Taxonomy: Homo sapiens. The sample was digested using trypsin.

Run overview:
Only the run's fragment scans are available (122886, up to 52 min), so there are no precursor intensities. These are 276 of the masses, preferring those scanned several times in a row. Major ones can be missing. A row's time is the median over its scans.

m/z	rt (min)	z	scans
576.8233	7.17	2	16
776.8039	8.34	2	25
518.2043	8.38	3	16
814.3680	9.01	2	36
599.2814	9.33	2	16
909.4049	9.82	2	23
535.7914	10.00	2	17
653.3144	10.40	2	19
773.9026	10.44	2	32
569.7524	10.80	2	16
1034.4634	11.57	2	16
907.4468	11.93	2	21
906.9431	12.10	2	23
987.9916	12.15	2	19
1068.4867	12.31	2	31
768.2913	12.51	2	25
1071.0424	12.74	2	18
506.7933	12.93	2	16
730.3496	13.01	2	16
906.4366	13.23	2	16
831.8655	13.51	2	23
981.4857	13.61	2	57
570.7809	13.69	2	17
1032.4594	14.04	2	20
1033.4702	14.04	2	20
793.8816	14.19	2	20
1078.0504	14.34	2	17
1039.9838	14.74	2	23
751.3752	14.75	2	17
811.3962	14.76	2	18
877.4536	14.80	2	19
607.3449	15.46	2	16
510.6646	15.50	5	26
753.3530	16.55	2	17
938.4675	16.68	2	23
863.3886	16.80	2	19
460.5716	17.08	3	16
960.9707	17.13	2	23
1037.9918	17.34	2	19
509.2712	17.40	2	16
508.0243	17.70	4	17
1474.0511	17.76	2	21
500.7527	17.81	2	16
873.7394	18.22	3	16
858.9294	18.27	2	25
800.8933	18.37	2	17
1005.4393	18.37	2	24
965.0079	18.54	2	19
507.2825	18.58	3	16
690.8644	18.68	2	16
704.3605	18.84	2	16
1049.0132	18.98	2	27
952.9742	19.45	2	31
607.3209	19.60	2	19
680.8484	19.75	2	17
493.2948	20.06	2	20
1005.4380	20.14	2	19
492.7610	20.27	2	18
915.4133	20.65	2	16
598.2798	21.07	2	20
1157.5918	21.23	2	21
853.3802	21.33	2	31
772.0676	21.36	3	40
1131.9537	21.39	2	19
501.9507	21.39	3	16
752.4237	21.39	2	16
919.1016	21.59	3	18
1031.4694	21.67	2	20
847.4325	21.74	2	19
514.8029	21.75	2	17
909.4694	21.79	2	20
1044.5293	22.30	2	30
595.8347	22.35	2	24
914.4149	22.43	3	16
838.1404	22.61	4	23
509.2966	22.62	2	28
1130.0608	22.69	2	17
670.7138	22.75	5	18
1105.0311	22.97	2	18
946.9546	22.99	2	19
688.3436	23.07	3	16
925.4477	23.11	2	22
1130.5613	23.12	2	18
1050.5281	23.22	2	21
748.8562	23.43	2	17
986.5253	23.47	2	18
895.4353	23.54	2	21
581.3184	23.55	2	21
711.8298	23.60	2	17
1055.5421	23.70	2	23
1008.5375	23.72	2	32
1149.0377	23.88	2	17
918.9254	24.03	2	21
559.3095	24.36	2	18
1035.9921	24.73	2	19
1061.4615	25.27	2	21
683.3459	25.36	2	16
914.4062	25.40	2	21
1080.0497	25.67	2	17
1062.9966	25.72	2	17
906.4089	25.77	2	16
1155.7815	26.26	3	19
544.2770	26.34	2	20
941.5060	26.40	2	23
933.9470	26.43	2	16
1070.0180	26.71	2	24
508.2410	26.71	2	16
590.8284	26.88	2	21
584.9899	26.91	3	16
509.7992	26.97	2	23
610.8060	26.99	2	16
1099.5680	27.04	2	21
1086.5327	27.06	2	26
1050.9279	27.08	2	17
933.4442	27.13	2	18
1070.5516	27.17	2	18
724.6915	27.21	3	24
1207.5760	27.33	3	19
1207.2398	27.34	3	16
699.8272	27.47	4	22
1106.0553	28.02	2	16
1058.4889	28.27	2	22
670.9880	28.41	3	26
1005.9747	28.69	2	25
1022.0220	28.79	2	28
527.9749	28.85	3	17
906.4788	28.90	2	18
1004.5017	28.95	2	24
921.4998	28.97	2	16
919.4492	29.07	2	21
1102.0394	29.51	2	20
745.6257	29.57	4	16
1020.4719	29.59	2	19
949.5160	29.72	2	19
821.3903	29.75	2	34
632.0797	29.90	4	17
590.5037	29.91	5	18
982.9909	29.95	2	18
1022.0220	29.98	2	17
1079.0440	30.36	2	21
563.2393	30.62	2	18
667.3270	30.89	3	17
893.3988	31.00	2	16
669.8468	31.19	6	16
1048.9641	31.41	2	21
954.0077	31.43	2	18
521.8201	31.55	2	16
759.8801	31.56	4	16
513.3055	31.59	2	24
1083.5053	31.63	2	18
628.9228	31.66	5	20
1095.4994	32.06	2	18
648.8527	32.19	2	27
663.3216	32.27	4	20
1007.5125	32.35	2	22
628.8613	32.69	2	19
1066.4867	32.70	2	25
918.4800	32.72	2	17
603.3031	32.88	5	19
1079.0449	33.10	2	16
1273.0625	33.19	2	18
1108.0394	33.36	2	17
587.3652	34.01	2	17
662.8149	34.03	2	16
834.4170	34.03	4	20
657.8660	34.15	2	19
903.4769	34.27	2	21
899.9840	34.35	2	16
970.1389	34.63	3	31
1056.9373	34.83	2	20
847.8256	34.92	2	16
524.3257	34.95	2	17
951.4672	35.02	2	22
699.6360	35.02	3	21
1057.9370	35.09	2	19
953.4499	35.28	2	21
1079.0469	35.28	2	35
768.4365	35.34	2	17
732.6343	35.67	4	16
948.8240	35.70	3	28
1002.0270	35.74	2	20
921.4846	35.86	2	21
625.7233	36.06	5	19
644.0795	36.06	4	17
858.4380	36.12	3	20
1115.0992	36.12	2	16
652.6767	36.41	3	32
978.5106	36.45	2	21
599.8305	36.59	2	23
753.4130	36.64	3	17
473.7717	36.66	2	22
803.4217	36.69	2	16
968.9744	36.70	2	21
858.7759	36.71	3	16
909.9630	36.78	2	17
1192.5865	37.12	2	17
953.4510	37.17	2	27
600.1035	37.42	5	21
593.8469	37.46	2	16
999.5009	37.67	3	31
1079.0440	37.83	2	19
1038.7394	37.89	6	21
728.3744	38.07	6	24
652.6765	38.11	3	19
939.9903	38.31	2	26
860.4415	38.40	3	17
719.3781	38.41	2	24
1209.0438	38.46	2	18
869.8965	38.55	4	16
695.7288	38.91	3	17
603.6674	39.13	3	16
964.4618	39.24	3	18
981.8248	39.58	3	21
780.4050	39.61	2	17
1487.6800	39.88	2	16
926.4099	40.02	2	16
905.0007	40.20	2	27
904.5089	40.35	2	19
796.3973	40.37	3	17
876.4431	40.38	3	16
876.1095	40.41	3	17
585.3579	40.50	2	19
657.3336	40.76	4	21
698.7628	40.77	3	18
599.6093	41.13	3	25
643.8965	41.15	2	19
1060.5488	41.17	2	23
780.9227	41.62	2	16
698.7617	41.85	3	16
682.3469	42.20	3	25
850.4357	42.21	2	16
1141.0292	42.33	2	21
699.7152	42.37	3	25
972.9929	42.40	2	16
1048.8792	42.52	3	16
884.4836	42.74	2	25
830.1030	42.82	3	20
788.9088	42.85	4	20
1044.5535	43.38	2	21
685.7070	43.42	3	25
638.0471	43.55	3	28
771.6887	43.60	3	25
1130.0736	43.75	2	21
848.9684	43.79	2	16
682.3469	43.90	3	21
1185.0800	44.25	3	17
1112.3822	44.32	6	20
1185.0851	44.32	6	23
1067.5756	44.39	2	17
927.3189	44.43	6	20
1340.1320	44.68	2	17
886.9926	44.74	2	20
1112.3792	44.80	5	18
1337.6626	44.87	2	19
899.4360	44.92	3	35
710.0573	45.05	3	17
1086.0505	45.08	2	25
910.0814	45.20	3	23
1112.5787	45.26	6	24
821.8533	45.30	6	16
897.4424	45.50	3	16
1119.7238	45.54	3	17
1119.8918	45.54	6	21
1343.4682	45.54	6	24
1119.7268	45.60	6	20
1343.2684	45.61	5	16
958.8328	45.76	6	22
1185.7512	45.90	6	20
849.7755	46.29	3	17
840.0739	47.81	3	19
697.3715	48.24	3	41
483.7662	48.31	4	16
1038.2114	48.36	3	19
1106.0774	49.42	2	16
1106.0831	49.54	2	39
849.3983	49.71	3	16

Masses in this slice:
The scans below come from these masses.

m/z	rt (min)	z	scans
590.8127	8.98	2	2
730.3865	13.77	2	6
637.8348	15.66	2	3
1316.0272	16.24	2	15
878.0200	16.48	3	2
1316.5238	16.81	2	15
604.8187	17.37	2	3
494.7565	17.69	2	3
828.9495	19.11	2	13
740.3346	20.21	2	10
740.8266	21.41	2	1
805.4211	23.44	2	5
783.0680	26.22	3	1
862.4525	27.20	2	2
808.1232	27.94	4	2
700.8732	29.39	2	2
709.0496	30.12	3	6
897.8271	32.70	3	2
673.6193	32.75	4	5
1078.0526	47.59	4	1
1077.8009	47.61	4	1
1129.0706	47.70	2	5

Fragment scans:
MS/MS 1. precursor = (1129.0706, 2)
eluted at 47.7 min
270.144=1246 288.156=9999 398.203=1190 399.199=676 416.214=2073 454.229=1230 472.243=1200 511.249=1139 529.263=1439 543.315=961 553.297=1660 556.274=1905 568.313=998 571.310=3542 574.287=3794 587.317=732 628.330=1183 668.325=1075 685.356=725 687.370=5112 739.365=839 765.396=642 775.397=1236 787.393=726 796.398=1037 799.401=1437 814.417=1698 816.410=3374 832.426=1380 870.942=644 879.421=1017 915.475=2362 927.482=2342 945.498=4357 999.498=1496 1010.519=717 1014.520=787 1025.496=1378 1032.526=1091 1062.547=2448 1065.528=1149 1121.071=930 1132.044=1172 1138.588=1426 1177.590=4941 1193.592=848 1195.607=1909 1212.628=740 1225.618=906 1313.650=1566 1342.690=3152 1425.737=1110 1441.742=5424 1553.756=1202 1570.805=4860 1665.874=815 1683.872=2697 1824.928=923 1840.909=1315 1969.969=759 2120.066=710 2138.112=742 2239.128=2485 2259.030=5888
Best hit: AGTELVNFLSYFVELGTQPAT 0.99
Marked peaks:
  270.144 y3-H2O
  288.156 y3
  398.203 y4-H2O
  416.214 y4
  454.229 b5-H2O
  472.243 b5
  543.315 a6
  553.297 b6-H2O
  556.274 y6-H2O
  571.310 b6
  574.287 y6
  668.325 b7-NH3
  685.356 b7
  687.370 y7
  814.417 b8-H2O
  816.410 y8
  832.426 b8
  915.475 y9
  927.482 b9-H2O
  945.498 b9
  1014.520 b10-H2O
  1032.526 b10
  1062.547 y10
  1177.590 b11-H2O
  1195.607 b11
  1225.618 y11
  1342.690 b12
  1425.737 y13
  1441.742 b13
  1553.756 b14-NH3
  1570.805 b14
  1665.874 b15-H2O
  1683.872 b15
  1824.928 b17-NH3
  1969.969 b18
  2120.066 b20-H2O
  2138.112 b20

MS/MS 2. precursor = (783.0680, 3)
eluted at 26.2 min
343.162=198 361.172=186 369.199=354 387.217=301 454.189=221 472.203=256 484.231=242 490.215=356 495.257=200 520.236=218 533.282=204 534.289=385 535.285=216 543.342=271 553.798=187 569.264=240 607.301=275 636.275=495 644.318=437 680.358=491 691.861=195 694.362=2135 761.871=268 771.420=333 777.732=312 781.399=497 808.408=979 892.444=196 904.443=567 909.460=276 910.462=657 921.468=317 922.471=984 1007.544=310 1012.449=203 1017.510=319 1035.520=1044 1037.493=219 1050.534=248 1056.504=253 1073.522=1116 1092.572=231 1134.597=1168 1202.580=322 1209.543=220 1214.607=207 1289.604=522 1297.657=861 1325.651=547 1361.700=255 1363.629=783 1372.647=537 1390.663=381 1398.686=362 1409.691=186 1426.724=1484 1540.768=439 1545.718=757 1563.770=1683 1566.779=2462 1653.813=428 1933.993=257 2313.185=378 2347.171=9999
Best hit: EGAIHREELVYELNPLDH[+57.0215]R 0.40
Marked peaks:
  369.199 y2
  484.231 y3
  607.301 y9^2
  694.362 y5
  761.871 b13-NH3^2
  808.408 y6
  904.443 b8-H2O
  1017.510 b9-H2O
  1035.520 b9
  1050.534 y8
  1134.597 b10
  1297.657 b11
  1409.691 b12-NH3
  1426.724 b12
  1653.813 b14
  2347.171 precursor

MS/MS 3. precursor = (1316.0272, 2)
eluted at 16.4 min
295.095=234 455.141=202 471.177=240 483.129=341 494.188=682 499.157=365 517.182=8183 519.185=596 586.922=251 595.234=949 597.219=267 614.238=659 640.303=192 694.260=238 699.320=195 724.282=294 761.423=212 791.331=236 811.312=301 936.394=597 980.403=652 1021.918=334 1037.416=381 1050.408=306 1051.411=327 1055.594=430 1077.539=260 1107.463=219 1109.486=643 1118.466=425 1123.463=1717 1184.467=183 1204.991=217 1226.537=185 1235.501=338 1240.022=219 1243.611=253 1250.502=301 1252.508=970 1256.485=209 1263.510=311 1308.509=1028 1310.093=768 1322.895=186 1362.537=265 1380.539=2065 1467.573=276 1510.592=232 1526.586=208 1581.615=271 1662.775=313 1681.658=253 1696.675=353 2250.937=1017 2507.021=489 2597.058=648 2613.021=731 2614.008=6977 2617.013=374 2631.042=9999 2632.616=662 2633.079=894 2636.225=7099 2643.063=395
Best hit: QC[+57.0215]NNPPPQNGGSPC[+57.0215]SGPASETLDC[+57.0215]S 0.99
Marked peaks:
  494.188 y4
  517.182 b4
  595.234 y5
  614.238 b5
  694.260 b6-NH3
  724.282 y6
  811.312 y7
  936.394 b8
  1107.463 b10
  1123.463 y11
  1362.537 y13-H2O
  1380.539 y13
  1467.573 y14
  1581.615 y16
  2250.937 b22
  2631.042 precursor

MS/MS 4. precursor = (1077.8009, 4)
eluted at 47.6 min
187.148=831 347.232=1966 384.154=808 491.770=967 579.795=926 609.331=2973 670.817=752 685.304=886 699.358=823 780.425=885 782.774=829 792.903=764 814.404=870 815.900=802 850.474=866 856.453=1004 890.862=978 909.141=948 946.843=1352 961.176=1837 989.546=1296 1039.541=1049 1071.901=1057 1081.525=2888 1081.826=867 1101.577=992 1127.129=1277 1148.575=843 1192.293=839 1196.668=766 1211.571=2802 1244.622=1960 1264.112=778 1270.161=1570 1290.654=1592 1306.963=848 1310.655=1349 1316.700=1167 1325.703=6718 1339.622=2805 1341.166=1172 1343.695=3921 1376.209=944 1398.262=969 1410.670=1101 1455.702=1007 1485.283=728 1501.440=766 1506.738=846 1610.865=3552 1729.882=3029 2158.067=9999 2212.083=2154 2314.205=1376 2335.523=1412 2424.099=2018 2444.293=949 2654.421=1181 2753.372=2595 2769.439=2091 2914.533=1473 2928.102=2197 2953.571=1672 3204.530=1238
Best hit: FDPAKLDQIESVITATSAN[-17.0265]TQLVLETLAQM[+15.9949]DDLQDFLSK 0.15 or FDPAKLDQIESVITATSANTQLVLETLAQ[-17.0265]M[+15.9949]DDLQDFLSK 0.10 or FDPAKLDQIESVITATSANTQ[-17.0265]LVLETLAQM[+15.9949]DDLQDFLSK 0.05 or FDP[+15.9949]AKLDQIESVITATSANTQ[-17.0265]LVLETLAQMDDLQDFLSK 0.05
Too few site-determining ions to place the modification firmly.
Marked peaks, taking the likeliest candidate:
  347.232 y3
  609.331 y5
  850.474 y7
  856.453 b16-H2O^2
  1039.541 y18-NH3^2
  1244.622 b11
  1270.161 b24^2
  1325.703 b25-H2O^2
  1343.695 b12
  1376.209 b26-H2O^2
  1610.865 b15-H2O
  2769.439 b26
  2953.571 b28

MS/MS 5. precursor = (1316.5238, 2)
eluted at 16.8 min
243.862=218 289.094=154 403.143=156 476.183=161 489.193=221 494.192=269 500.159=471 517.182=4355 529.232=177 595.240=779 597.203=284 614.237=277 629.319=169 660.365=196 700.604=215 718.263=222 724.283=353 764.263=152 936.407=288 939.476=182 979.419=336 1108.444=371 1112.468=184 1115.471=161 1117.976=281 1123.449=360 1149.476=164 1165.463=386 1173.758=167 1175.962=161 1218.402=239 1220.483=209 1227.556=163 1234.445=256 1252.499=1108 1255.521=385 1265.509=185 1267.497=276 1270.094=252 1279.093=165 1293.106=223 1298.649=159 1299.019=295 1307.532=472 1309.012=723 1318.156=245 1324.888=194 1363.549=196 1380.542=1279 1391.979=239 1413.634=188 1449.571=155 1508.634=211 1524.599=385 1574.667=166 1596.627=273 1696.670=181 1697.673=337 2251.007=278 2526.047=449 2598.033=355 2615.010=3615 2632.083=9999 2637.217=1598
Against scan 3, the neutral mass is about 0.99 Da heavier. The peaks in common include scan 3's b4, b5, b8, y4, y5, y6, y11 and y13. Moved by the same mass: that scan's b10 to 1108.444.
Best hit: QC[+57.0215]NNPPPQN[+0.9840]GGSPC[+57.0215]SGPASETLDC[+57.0215]S 0.95
Marked peaks:
  289.094 b2
  403.143 b3
  476.183 y4-H2O
  494.192 y4
  500.159 b4-NH3
  517.182 b4
  595.240 y5
  597.203 b5-NH3
  614.237 b5
  724.283 y6
  936.407 b8
  979.419 y9
  1108.444 b10
  1123.449 y11
  1165.463 b11
  1252.499 b12
  1307.532 precursor-H2O^2
  1380.542 y13
  1449.571 y14-H2O
  1524.599 y15
  1596.627 b15
  1696.670 y17
  1697.673 y17 M+1

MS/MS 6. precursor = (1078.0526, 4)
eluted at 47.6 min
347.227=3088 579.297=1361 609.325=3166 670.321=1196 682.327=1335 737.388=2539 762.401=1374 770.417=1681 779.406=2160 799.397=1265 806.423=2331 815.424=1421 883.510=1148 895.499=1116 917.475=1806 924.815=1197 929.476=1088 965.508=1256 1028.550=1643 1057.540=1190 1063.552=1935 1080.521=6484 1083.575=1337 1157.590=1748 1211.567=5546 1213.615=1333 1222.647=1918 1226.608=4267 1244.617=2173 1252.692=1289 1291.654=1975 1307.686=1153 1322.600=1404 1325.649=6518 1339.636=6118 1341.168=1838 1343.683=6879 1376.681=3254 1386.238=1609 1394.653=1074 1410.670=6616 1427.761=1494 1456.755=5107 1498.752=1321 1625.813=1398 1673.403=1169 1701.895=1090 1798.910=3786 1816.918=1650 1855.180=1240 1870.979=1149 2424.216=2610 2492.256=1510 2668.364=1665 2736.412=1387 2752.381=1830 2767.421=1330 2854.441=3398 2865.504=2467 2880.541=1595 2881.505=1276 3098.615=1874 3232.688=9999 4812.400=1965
Best hit: FDPAKLDQIESVITATSANTQLVLETLAQMDDLQDFLSK 0.90
Marked peaks:
  347.227 y3
  579.297 b10^2
  609.325 y5
  670.321 y11^2
  737.388 y6
  770.417 b14-H2O^2
  779.406 b14^2
  806.423 b15-NH3^2
  965.508 y8
  1028.550 b9
  1080.521 y9
  1157.590 b10
  1211.567 y10
  1213.615 b23-NH3^2
  1226.608 b11-H2O
  1244.617 b11
  1322.600 y11-NH3
  1325.649 b12-H2O
  1339.636 y11
  1341.168 y24^2
  1343.683 b12
  1376.681 y25^2
  1410.670 y12
  1456.755 b13
  1798.910 b17-H2O
  1816.918 b17
  1870.979 b18-NH3
  2668.364 b25-NH3
  2752.381 y25
  2881.505 b27-H2O
  3098.615 b29

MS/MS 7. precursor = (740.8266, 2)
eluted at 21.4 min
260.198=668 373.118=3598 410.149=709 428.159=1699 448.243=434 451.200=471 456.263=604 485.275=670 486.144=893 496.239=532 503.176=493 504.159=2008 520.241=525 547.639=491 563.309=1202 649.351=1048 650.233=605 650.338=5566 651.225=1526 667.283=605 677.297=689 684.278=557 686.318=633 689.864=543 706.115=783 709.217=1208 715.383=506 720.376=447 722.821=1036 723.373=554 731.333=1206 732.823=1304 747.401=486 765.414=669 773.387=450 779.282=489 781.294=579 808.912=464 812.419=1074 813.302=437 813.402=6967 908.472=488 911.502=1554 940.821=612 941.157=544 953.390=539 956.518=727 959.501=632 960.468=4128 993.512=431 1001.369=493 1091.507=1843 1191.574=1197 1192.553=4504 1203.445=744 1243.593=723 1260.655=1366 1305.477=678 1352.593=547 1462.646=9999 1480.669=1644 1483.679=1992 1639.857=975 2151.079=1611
Best hit: QC[+57.0215]TMFYSTSN[+0.9840]IK 0.95
Marked peaks:
  260.198 y2
  373.118 b3-NH3
  503.176 b4-H2O
  504.159 b4-NH3
  563.309 y5
  650.338 y6
  651.225 b5-NH3
  813.302 b6-H2O
  813.402 y7
  960.468 y8
  1091.507 y9
  1192.553 y10
  1203.445 b10-H2O
  1352.593 y11

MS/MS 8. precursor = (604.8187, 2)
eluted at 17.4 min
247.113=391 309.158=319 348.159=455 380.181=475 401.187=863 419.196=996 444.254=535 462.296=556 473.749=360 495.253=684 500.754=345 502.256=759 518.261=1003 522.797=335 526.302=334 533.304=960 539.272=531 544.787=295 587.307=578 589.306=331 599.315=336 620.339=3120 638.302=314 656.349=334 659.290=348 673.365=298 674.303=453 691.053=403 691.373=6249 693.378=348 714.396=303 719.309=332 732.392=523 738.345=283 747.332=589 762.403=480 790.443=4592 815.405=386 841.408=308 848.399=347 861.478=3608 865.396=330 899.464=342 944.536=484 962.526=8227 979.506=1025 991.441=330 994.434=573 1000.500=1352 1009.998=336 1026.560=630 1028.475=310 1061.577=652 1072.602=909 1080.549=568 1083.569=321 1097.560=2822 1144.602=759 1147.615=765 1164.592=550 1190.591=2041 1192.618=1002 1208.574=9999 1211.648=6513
Best hit: M[+15.9949]VTAVASALSSR 0.99
Marked peaks:
  247.113 b2
  348.159 b3
  401.187 b4-H2O
  419.196 b4
  444.254 y4-H2O
  518.261 b5
  533.304 y5
  589.306 b6
  620.339 y6
  673.365 y7-H2O
  691.373 y7
  790.443 y8
  861.478 y9
  962.526 y10

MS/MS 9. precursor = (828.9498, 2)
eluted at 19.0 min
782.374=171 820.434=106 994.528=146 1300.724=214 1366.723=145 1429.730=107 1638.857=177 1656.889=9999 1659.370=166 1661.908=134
Best hit: LQDRGPDVLTATVSGK 0.90
Marked peaks:
  782.374 b7
  820.434 precursor-NH3^2
  994.528 b9
  1300.724 y13
  1366.723 b13
  1656.889 precursor

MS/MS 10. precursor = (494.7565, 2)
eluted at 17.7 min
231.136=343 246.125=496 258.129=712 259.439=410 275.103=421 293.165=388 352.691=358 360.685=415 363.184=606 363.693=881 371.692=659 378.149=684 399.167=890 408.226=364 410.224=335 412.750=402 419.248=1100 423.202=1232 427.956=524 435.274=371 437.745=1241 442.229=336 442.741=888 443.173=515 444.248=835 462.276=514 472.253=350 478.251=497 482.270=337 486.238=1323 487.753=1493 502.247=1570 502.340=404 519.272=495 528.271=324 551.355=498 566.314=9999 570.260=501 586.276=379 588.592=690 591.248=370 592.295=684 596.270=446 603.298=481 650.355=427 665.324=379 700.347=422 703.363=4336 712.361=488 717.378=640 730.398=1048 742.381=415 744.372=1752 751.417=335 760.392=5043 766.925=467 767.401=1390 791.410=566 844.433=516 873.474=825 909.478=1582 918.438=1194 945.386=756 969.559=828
Best hit: DLGHFMLR 0.98
Marked peaks:
  419.248 y3
  423.202 b4
  486.238 precursor-NH3^2
  566.314 y4
  570.260 b5
  703.363 y5
  760.392 y6
  873.474 y7

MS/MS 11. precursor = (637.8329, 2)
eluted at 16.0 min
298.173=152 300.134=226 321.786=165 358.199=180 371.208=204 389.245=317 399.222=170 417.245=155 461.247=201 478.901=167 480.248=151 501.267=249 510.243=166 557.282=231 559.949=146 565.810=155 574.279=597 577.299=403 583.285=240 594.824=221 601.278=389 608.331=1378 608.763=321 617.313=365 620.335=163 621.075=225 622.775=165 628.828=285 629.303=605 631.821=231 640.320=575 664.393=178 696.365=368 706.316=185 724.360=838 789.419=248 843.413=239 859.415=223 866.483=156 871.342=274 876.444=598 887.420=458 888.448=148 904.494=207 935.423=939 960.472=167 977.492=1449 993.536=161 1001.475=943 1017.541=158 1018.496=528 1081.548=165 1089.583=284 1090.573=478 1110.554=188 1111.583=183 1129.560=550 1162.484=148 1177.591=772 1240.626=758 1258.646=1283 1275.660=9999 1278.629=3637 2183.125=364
Best hit: PSLTSDLQAQSK 0.99
Marked peaks:
  298.173 b3
  399.222 b4
  480.248 y9-H2O^2
  601.278 b6
  628.828 precursor-H2O^2
  696.365 b7-H2O
  789.419 y7
  859.415 y8-NH3
  876.444 y8
  960.472 y9-NH3
  977.492 y9
  1090.573 y10
  1110.554 b11-H2O
  1177.591 y11

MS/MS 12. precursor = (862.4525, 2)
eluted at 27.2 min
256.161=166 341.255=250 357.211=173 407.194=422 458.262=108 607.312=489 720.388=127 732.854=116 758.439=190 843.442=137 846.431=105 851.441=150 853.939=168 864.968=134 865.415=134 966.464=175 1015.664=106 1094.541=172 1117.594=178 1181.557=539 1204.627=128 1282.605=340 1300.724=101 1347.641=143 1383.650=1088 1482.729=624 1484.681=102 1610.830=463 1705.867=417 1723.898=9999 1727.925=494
Best hit: IKVTTSQDMLSIMEK 0.99
Marked peaks:
  341.255 b3
  407.194 y3
  607.312 y5
  732.854 y13-H2O^2
  758.439 b7
  851.441 y7
  853.939 precursor-NH3^2
  966.464 y8
  1117.594 b10
  1181.557 y10
  1204.627 b11
  1282.605 y11
  1383.650 y12
  1482.729 y13
  1610.830 y14
  1723.898 precursor

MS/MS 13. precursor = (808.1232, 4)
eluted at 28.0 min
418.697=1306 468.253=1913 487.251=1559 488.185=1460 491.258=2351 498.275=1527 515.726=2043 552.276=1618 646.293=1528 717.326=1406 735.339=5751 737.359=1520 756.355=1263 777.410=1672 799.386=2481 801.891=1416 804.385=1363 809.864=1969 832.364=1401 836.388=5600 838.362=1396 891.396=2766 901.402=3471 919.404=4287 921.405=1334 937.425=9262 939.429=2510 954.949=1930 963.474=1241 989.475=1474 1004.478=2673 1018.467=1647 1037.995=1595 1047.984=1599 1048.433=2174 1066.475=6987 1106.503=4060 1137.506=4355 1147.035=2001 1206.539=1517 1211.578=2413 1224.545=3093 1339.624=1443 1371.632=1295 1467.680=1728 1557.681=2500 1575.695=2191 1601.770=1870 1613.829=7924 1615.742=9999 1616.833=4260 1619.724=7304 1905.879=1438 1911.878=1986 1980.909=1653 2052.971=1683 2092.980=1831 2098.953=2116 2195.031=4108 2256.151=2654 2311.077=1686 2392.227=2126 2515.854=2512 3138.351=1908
Best hit: LKC[+57.0215]DEWSVN[+0.9840]SVGKIEC[+57.0215]VSAETTEDC[+57.0215]IAK 0.75
Marked peaks:
  418.697 y7^2
  491.258 y4
  646.293 b5
  717.326 y6-H2O
  735.339 y6
  832.364 b6
  836.388 y7
  901.402 b7-H2O
  919.404 b7
  937.425 y8
  1018.467 b8
  1037.995 b18-H2O^2
  1066.475 y9
  1106.503 y20^2
  1137.506 y10
  1147.035 b20^2
  1206.539 y11-H2O
  1224.545 y11
  2092.980 b18
  2311.077 y21

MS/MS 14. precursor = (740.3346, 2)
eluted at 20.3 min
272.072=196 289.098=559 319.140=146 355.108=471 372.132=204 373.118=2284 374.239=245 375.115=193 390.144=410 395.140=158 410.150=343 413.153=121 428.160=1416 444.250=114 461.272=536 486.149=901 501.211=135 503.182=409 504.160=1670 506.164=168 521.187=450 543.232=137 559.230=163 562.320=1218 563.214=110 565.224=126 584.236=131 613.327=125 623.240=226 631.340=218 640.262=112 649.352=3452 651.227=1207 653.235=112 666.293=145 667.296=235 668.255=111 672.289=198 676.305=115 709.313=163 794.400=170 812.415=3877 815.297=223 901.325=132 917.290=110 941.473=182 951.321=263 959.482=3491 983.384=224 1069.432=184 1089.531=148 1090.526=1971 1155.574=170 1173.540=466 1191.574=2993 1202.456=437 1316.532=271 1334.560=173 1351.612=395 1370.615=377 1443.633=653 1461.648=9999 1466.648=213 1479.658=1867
Against scan 7, the neutral mass is about 0.98 Da lighter. Moved by the same mass: that scan's y5 to 562.320, y6 to 649.352, y7 to 812.415, y8 to 959.482, y9 to 1090.526.
Best hit: QC[+57.0215]TMFYSTSNIK 0.99
Marked peaks:
  272.072 b2-NH3
  289.098 b2
  372.132 b3-H2O
  373.118 b3-NH3
  374.239 y3
  390.144 b3
  444.250 y4-NH3
  461.272 y4
  504.160 b4-NH3
  521.187 b4
  562.320 y5
  631.340 y6-H2O
  640.262 a5
  649.352 y6
  651.227 b5-NH3
  667.296 y11-H2O^2
  668.255 b5
  676.305 y11^2
  794.400 y7-H2O
  812.415 y7
  901.325 b7-NH3
  941.473 y8-H2O
  959.482 y8
  1090.526 y9
  1191.574 y10
  1202.456 b10-H2O
  1316.532 b11-NH3
  1351.612 y11
  1479.658 precursor

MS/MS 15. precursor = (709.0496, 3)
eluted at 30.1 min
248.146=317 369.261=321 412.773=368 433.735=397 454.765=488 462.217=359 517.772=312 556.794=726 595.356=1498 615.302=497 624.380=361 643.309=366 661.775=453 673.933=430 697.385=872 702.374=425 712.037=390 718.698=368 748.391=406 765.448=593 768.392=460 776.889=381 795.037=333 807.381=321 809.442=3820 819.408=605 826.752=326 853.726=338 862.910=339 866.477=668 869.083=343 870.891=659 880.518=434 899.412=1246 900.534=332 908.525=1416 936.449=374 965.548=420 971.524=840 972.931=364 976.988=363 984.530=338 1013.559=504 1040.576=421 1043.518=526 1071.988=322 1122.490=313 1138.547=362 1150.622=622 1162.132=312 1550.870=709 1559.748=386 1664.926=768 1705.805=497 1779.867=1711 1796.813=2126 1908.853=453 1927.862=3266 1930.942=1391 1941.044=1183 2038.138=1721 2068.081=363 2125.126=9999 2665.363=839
Best hit: SPYIDK[+57.0215]ITHYNYLILSK 0.15 or [+57.0215]-SPYIDKITHYNYLILSK 0.10 or SPYID[+57.0215]KITHYNYLILSK 0.05
Too few site-determining ions to place the modification firmly.
Marked peaks, taking the likeliest candidate:
  556.794 b9^2
  776.889 b12^2
  1013.559 y8
  1150.622 y9
  1664.926 y13
  1941.044 y15
  2038.138 y16

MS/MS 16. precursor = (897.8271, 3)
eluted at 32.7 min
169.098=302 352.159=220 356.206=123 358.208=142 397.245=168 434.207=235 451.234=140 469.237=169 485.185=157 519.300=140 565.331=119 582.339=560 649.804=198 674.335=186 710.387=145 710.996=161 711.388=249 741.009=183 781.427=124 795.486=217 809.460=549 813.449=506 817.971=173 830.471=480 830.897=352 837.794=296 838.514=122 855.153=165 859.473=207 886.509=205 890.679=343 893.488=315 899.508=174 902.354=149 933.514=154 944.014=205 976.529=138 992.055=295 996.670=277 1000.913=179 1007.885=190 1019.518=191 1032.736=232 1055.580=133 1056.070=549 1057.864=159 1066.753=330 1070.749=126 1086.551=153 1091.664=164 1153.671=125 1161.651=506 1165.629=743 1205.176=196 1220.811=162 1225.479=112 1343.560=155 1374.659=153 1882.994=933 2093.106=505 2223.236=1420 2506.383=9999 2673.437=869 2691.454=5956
Best hit: GQPSVLQVVNLPIVERPVC[+57.0215]KDSTR 0.90
Marked peaks:
  352.159 b4-H2O
  397.245 int. PSVL
  451.234 b5-H2O
  469.237 b5
  710.387 b7
  809.460 b8
  933.514 y16-NH3^2
  1055.580 y18^2
  1161.651 y20^2
  1205.176 y21^2
  1882.994 y16
  2093.106 y18-NH3
  2223.236 y19
  2506.383 y22
  2691.454 precursor

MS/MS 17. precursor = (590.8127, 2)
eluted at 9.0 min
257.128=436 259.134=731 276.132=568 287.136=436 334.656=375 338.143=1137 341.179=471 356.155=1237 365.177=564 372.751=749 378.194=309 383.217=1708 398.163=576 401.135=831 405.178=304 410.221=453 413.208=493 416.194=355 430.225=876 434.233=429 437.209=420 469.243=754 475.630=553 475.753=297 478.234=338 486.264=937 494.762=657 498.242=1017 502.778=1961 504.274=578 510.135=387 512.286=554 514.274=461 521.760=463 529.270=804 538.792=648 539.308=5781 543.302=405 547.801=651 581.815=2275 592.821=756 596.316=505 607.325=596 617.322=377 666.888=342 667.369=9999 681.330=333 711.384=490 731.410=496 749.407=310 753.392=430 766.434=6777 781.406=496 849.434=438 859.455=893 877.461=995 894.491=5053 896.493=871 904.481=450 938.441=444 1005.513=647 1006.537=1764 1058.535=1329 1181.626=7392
Best hit: SAQQVQGVHAR 0.99
Marked peaks:
  257.128 int. QQ
  287.136 b3
  383.217 y3
  538.792 y10-NH3^2
  539.308 y5
  581.815 precursor-H2O^2
  667.369 y6
  681.330 b7-H2O
  749.407 y7-NH3
  766.434 y7
  877.461 y8-NH3
  894.491 y8

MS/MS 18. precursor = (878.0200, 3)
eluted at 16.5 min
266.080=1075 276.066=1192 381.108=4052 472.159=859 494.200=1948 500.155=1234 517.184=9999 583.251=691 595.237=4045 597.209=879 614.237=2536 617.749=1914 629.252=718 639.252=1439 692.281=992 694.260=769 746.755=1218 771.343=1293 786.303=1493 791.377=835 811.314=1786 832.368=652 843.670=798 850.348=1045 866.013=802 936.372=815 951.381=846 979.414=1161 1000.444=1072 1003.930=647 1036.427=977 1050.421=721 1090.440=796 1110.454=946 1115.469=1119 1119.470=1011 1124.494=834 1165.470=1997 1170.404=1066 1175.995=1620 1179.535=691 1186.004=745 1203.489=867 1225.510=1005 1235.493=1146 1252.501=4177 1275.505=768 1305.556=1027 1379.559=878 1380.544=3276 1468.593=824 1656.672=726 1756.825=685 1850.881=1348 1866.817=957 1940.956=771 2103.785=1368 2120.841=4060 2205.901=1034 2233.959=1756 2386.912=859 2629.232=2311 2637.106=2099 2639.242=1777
Same neutral mass as scan 5, in a different charge state and at about the same time. Recurring here: that scan's b4, b5, b11, b12, y5, y9 and y13.
Best hit: QC[+57.0215]NNPPPQN[+0.9840]GGSPC[+57.0215]SGPASETLDC[+57.0215]S 0.85
Marked peaks:
  266.080 y2
  276.066 int. DC[+57.0215]
  381.108 y3
  500.155 b4-NH3
  517.184 b4
  595.237 y5
  597.209 b5-NH3
  614.237 b5
  694.260 b6-NH3
  811.314 y7
  979.414 y9
  1036.427 y10
  1090.440 b10-H2O
  1165.470 b11
  1252.501 b12
  1380.544 y13
  2120.841 b21-H2O

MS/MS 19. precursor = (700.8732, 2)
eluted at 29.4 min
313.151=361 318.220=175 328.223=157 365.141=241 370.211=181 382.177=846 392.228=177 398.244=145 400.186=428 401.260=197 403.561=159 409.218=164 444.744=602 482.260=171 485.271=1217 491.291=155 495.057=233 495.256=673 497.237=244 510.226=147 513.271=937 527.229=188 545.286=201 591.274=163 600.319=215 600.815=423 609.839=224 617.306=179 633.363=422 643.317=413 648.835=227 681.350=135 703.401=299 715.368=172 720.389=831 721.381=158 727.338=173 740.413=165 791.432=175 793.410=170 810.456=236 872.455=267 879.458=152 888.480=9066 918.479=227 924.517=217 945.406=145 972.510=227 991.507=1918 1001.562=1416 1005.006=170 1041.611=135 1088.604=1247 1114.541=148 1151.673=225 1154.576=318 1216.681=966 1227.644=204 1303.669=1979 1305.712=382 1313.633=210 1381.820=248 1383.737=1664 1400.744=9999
Best hit: PSQSLPASHAHLR 0.99
Marked peaks:
  313.151 b3
  382.177 b4-H2O
  400.186 b4
  444.744 y8^2
  485.271 a5
  495.256 b5-H2O
  513.271 b5
  600.319 y11-NH3^2
  633.363 y5
  681.350 b7
  720.389 y6
  791.432 y7
  888.480 y8
  1001.562 y9
  1088.604 y10
  1303.669 y12
  1400.744 precursor

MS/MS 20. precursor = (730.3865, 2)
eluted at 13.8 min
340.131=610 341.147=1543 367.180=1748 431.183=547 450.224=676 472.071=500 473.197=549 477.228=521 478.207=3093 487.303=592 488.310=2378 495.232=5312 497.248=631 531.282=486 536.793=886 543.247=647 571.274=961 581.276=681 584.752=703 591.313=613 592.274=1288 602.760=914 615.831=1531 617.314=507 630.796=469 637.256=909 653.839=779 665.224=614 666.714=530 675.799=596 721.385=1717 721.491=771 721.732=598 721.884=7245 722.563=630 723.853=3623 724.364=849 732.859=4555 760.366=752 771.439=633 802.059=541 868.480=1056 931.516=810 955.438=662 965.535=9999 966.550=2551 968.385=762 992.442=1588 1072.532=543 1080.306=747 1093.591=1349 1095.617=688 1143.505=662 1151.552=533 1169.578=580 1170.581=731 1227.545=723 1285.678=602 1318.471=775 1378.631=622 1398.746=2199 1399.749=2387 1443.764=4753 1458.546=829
Best hit: QTHQPPAPN[+0.9840]SLIR 0.98
Marked peaks:
  477.228 b4-H2O
  478.207 b4-NH3
  488.310 y4
  495.232 b4
  592.274 b5
  615.831 y11^2
  721.385 precursor-H2O^2
  721.884 precursor-NH3^2
  760.366 b7
  771.439 y7
  868.480 y8
  955.438 b9-NH3
  965.535 y9
  1093.591 y10
  1285.678 b12

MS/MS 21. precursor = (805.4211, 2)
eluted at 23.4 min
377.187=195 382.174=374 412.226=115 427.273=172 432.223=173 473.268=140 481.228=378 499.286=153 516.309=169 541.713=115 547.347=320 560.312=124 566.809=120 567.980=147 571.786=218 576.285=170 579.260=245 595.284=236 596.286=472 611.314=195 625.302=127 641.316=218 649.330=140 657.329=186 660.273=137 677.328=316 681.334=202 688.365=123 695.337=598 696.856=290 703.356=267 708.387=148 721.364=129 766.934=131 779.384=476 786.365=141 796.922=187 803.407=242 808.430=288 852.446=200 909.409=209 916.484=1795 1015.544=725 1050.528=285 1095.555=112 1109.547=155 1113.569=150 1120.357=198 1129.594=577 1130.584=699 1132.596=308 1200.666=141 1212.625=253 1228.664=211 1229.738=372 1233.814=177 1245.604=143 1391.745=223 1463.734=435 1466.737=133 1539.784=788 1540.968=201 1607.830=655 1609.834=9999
Best hit: AFYVNVLNEEQRK 0.99
Marked peaks:
  382.174 b3
  560.312 y4
  595.284 b5
  677.328 b6-NH3
  786.365 y6-NH3
  796.922 precursor-NH3^2
  803.407 y6
  916.484 y7
  1015.544 y8
  1050.528 b9
  1129.594 y9
  1228.664 y10
  1391.745 y11
  1463.734 b12
  1609.834 precursor

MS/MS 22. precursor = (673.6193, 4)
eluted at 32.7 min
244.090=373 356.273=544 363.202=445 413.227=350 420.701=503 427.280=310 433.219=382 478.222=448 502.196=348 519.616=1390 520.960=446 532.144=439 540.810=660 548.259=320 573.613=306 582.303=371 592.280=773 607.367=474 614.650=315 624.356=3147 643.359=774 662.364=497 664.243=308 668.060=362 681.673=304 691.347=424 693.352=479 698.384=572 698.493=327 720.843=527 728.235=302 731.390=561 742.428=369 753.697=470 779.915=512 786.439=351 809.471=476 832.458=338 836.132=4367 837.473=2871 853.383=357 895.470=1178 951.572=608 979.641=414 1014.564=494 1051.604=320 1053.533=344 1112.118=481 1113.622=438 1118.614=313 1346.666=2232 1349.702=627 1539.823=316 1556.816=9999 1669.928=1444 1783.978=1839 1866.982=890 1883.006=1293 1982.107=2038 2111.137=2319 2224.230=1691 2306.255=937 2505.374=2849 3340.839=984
Best hit: GQPSVLQVVNLPIVERPVC[+57.0215]KDSTR 0.90
Marked peaks:
  363.202 y3
  433.219 y7^2
  478.222 y4
  519.616 y13^3
  693.352 b7-NH3
  836.132 y22^3
  1112.118 y19^2
  1118.614 b11-NH3
  1346.666 y11
  1539.823 y13-NH3
  1556.816 y13
  1669.928 y14
  1783.978 y15
  1883.006 y16
  1982.107 y17

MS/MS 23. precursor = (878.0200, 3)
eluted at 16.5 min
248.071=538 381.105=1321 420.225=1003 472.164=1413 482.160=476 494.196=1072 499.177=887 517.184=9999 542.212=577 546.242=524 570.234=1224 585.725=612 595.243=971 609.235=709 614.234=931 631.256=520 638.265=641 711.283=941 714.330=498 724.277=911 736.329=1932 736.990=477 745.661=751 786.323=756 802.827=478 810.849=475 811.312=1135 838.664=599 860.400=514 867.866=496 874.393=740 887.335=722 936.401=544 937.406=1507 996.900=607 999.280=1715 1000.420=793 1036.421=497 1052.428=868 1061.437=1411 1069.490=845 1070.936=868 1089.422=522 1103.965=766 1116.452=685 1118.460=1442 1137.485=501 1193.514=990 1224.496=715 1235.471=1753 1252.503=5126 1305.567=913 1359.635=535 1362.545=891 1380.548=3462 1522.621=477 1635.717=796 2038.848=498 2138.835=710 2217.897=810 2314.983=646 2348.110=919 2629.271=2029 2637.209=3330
Same precursor as scan 18 and at about the same time. The peaks in common include scan 18's b4, b5, b12, y3, y5, y7, y10 and y13.
Best hit: QC[+57.0215]NNPPPQN[+0.9840]GGSPC[+57.0215]SGPASETLDC[+57.0215]S 0.85
Marked peaks:
  248.071 y2-H2O
  381.105 y3
  420.225 int. PPPQ
  494.196 y4
  499.177 b4-H2O
  517.184 b4
  570.234 int. PC[+57.0215]SGPA
  595.243 y5
  614.234 b5
  711.283 b6
  724.277 y6
  811.312 y7
  936.401 b8
  1036.421 y10
  1224.496 a12
  1235.471 b12-NH3
  1252.503 b12
  1362.545 y13-H2O
  1380.548 y13
  2138.835 b21

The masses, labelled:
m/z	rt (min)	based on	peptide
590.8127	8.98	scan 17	SAQQVQGVHAR
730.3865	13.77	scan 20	QTHQPPAPN[+0.9840]SLIR
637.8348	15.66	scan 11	PSLTSDLQAQSK
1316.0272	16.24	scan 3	QC[+57.0215]NNPPPQNGGSPC[+57.0215]SGPASETLDC[+57.0215]S
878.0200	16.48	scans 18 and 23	QC[+57.0215]NNPPPQN[+0.9840]GGSPC[+57.0215]SGPASETLDC[+57.0215]S
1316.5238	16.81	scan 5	QC[+57.0215]NNPPPQN[+0.9840]GGSPC[+57.0215]SGPASETLDC[+57.0215]S
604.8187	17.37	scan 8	M[+15.9949]VTAVASALSSR
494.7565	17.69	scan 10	DLGHFMLR
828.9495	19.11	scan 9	LQDRGPDVLTATVSGK
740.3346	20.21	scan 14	QC[+57.0215]TMFYSTSNIK
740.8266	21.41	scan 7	QC[+57.0215]TMFYSTSN[+0.9840]IK
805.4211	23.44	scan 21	AFYVNVLNEEQRK
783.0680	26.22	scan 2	EGAIHREELVYELNPLDH[+57.0215]R (only a guess)
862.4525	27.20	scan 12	IKVTTSQDMLSIMEK
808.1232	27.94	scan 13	LKC[+57.0215]DEWSVN[+0.9840]SVGKIEC[+57.0215]VSAETTEDC[+57.0215]IAK (uncertain)
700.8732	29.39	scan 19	PSQSLPASHAHLR
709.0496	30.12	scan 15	SPYIDK[+57.0215]ITHYNYLILSK (only a guess)
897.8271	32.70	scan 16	GQPSVLQVVNLPIVERPVC[+57.0215]KDSTR
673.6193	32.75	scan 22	GQPSVLQVVNLPIVERPVC[+57.0215]KDSTR
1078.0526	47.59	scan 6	FDPAKLDQIESVITATSANTQLVLETLAQMDDLQDFLSK
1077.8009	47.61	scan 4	FDPAKLDQIESVITATSAN[-17.0265]TQLVLETLAQM[+15.9949]DDLQDFLSK (only a guess)
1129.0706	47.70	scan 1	AGTELVNFLSYFVELGTQPAT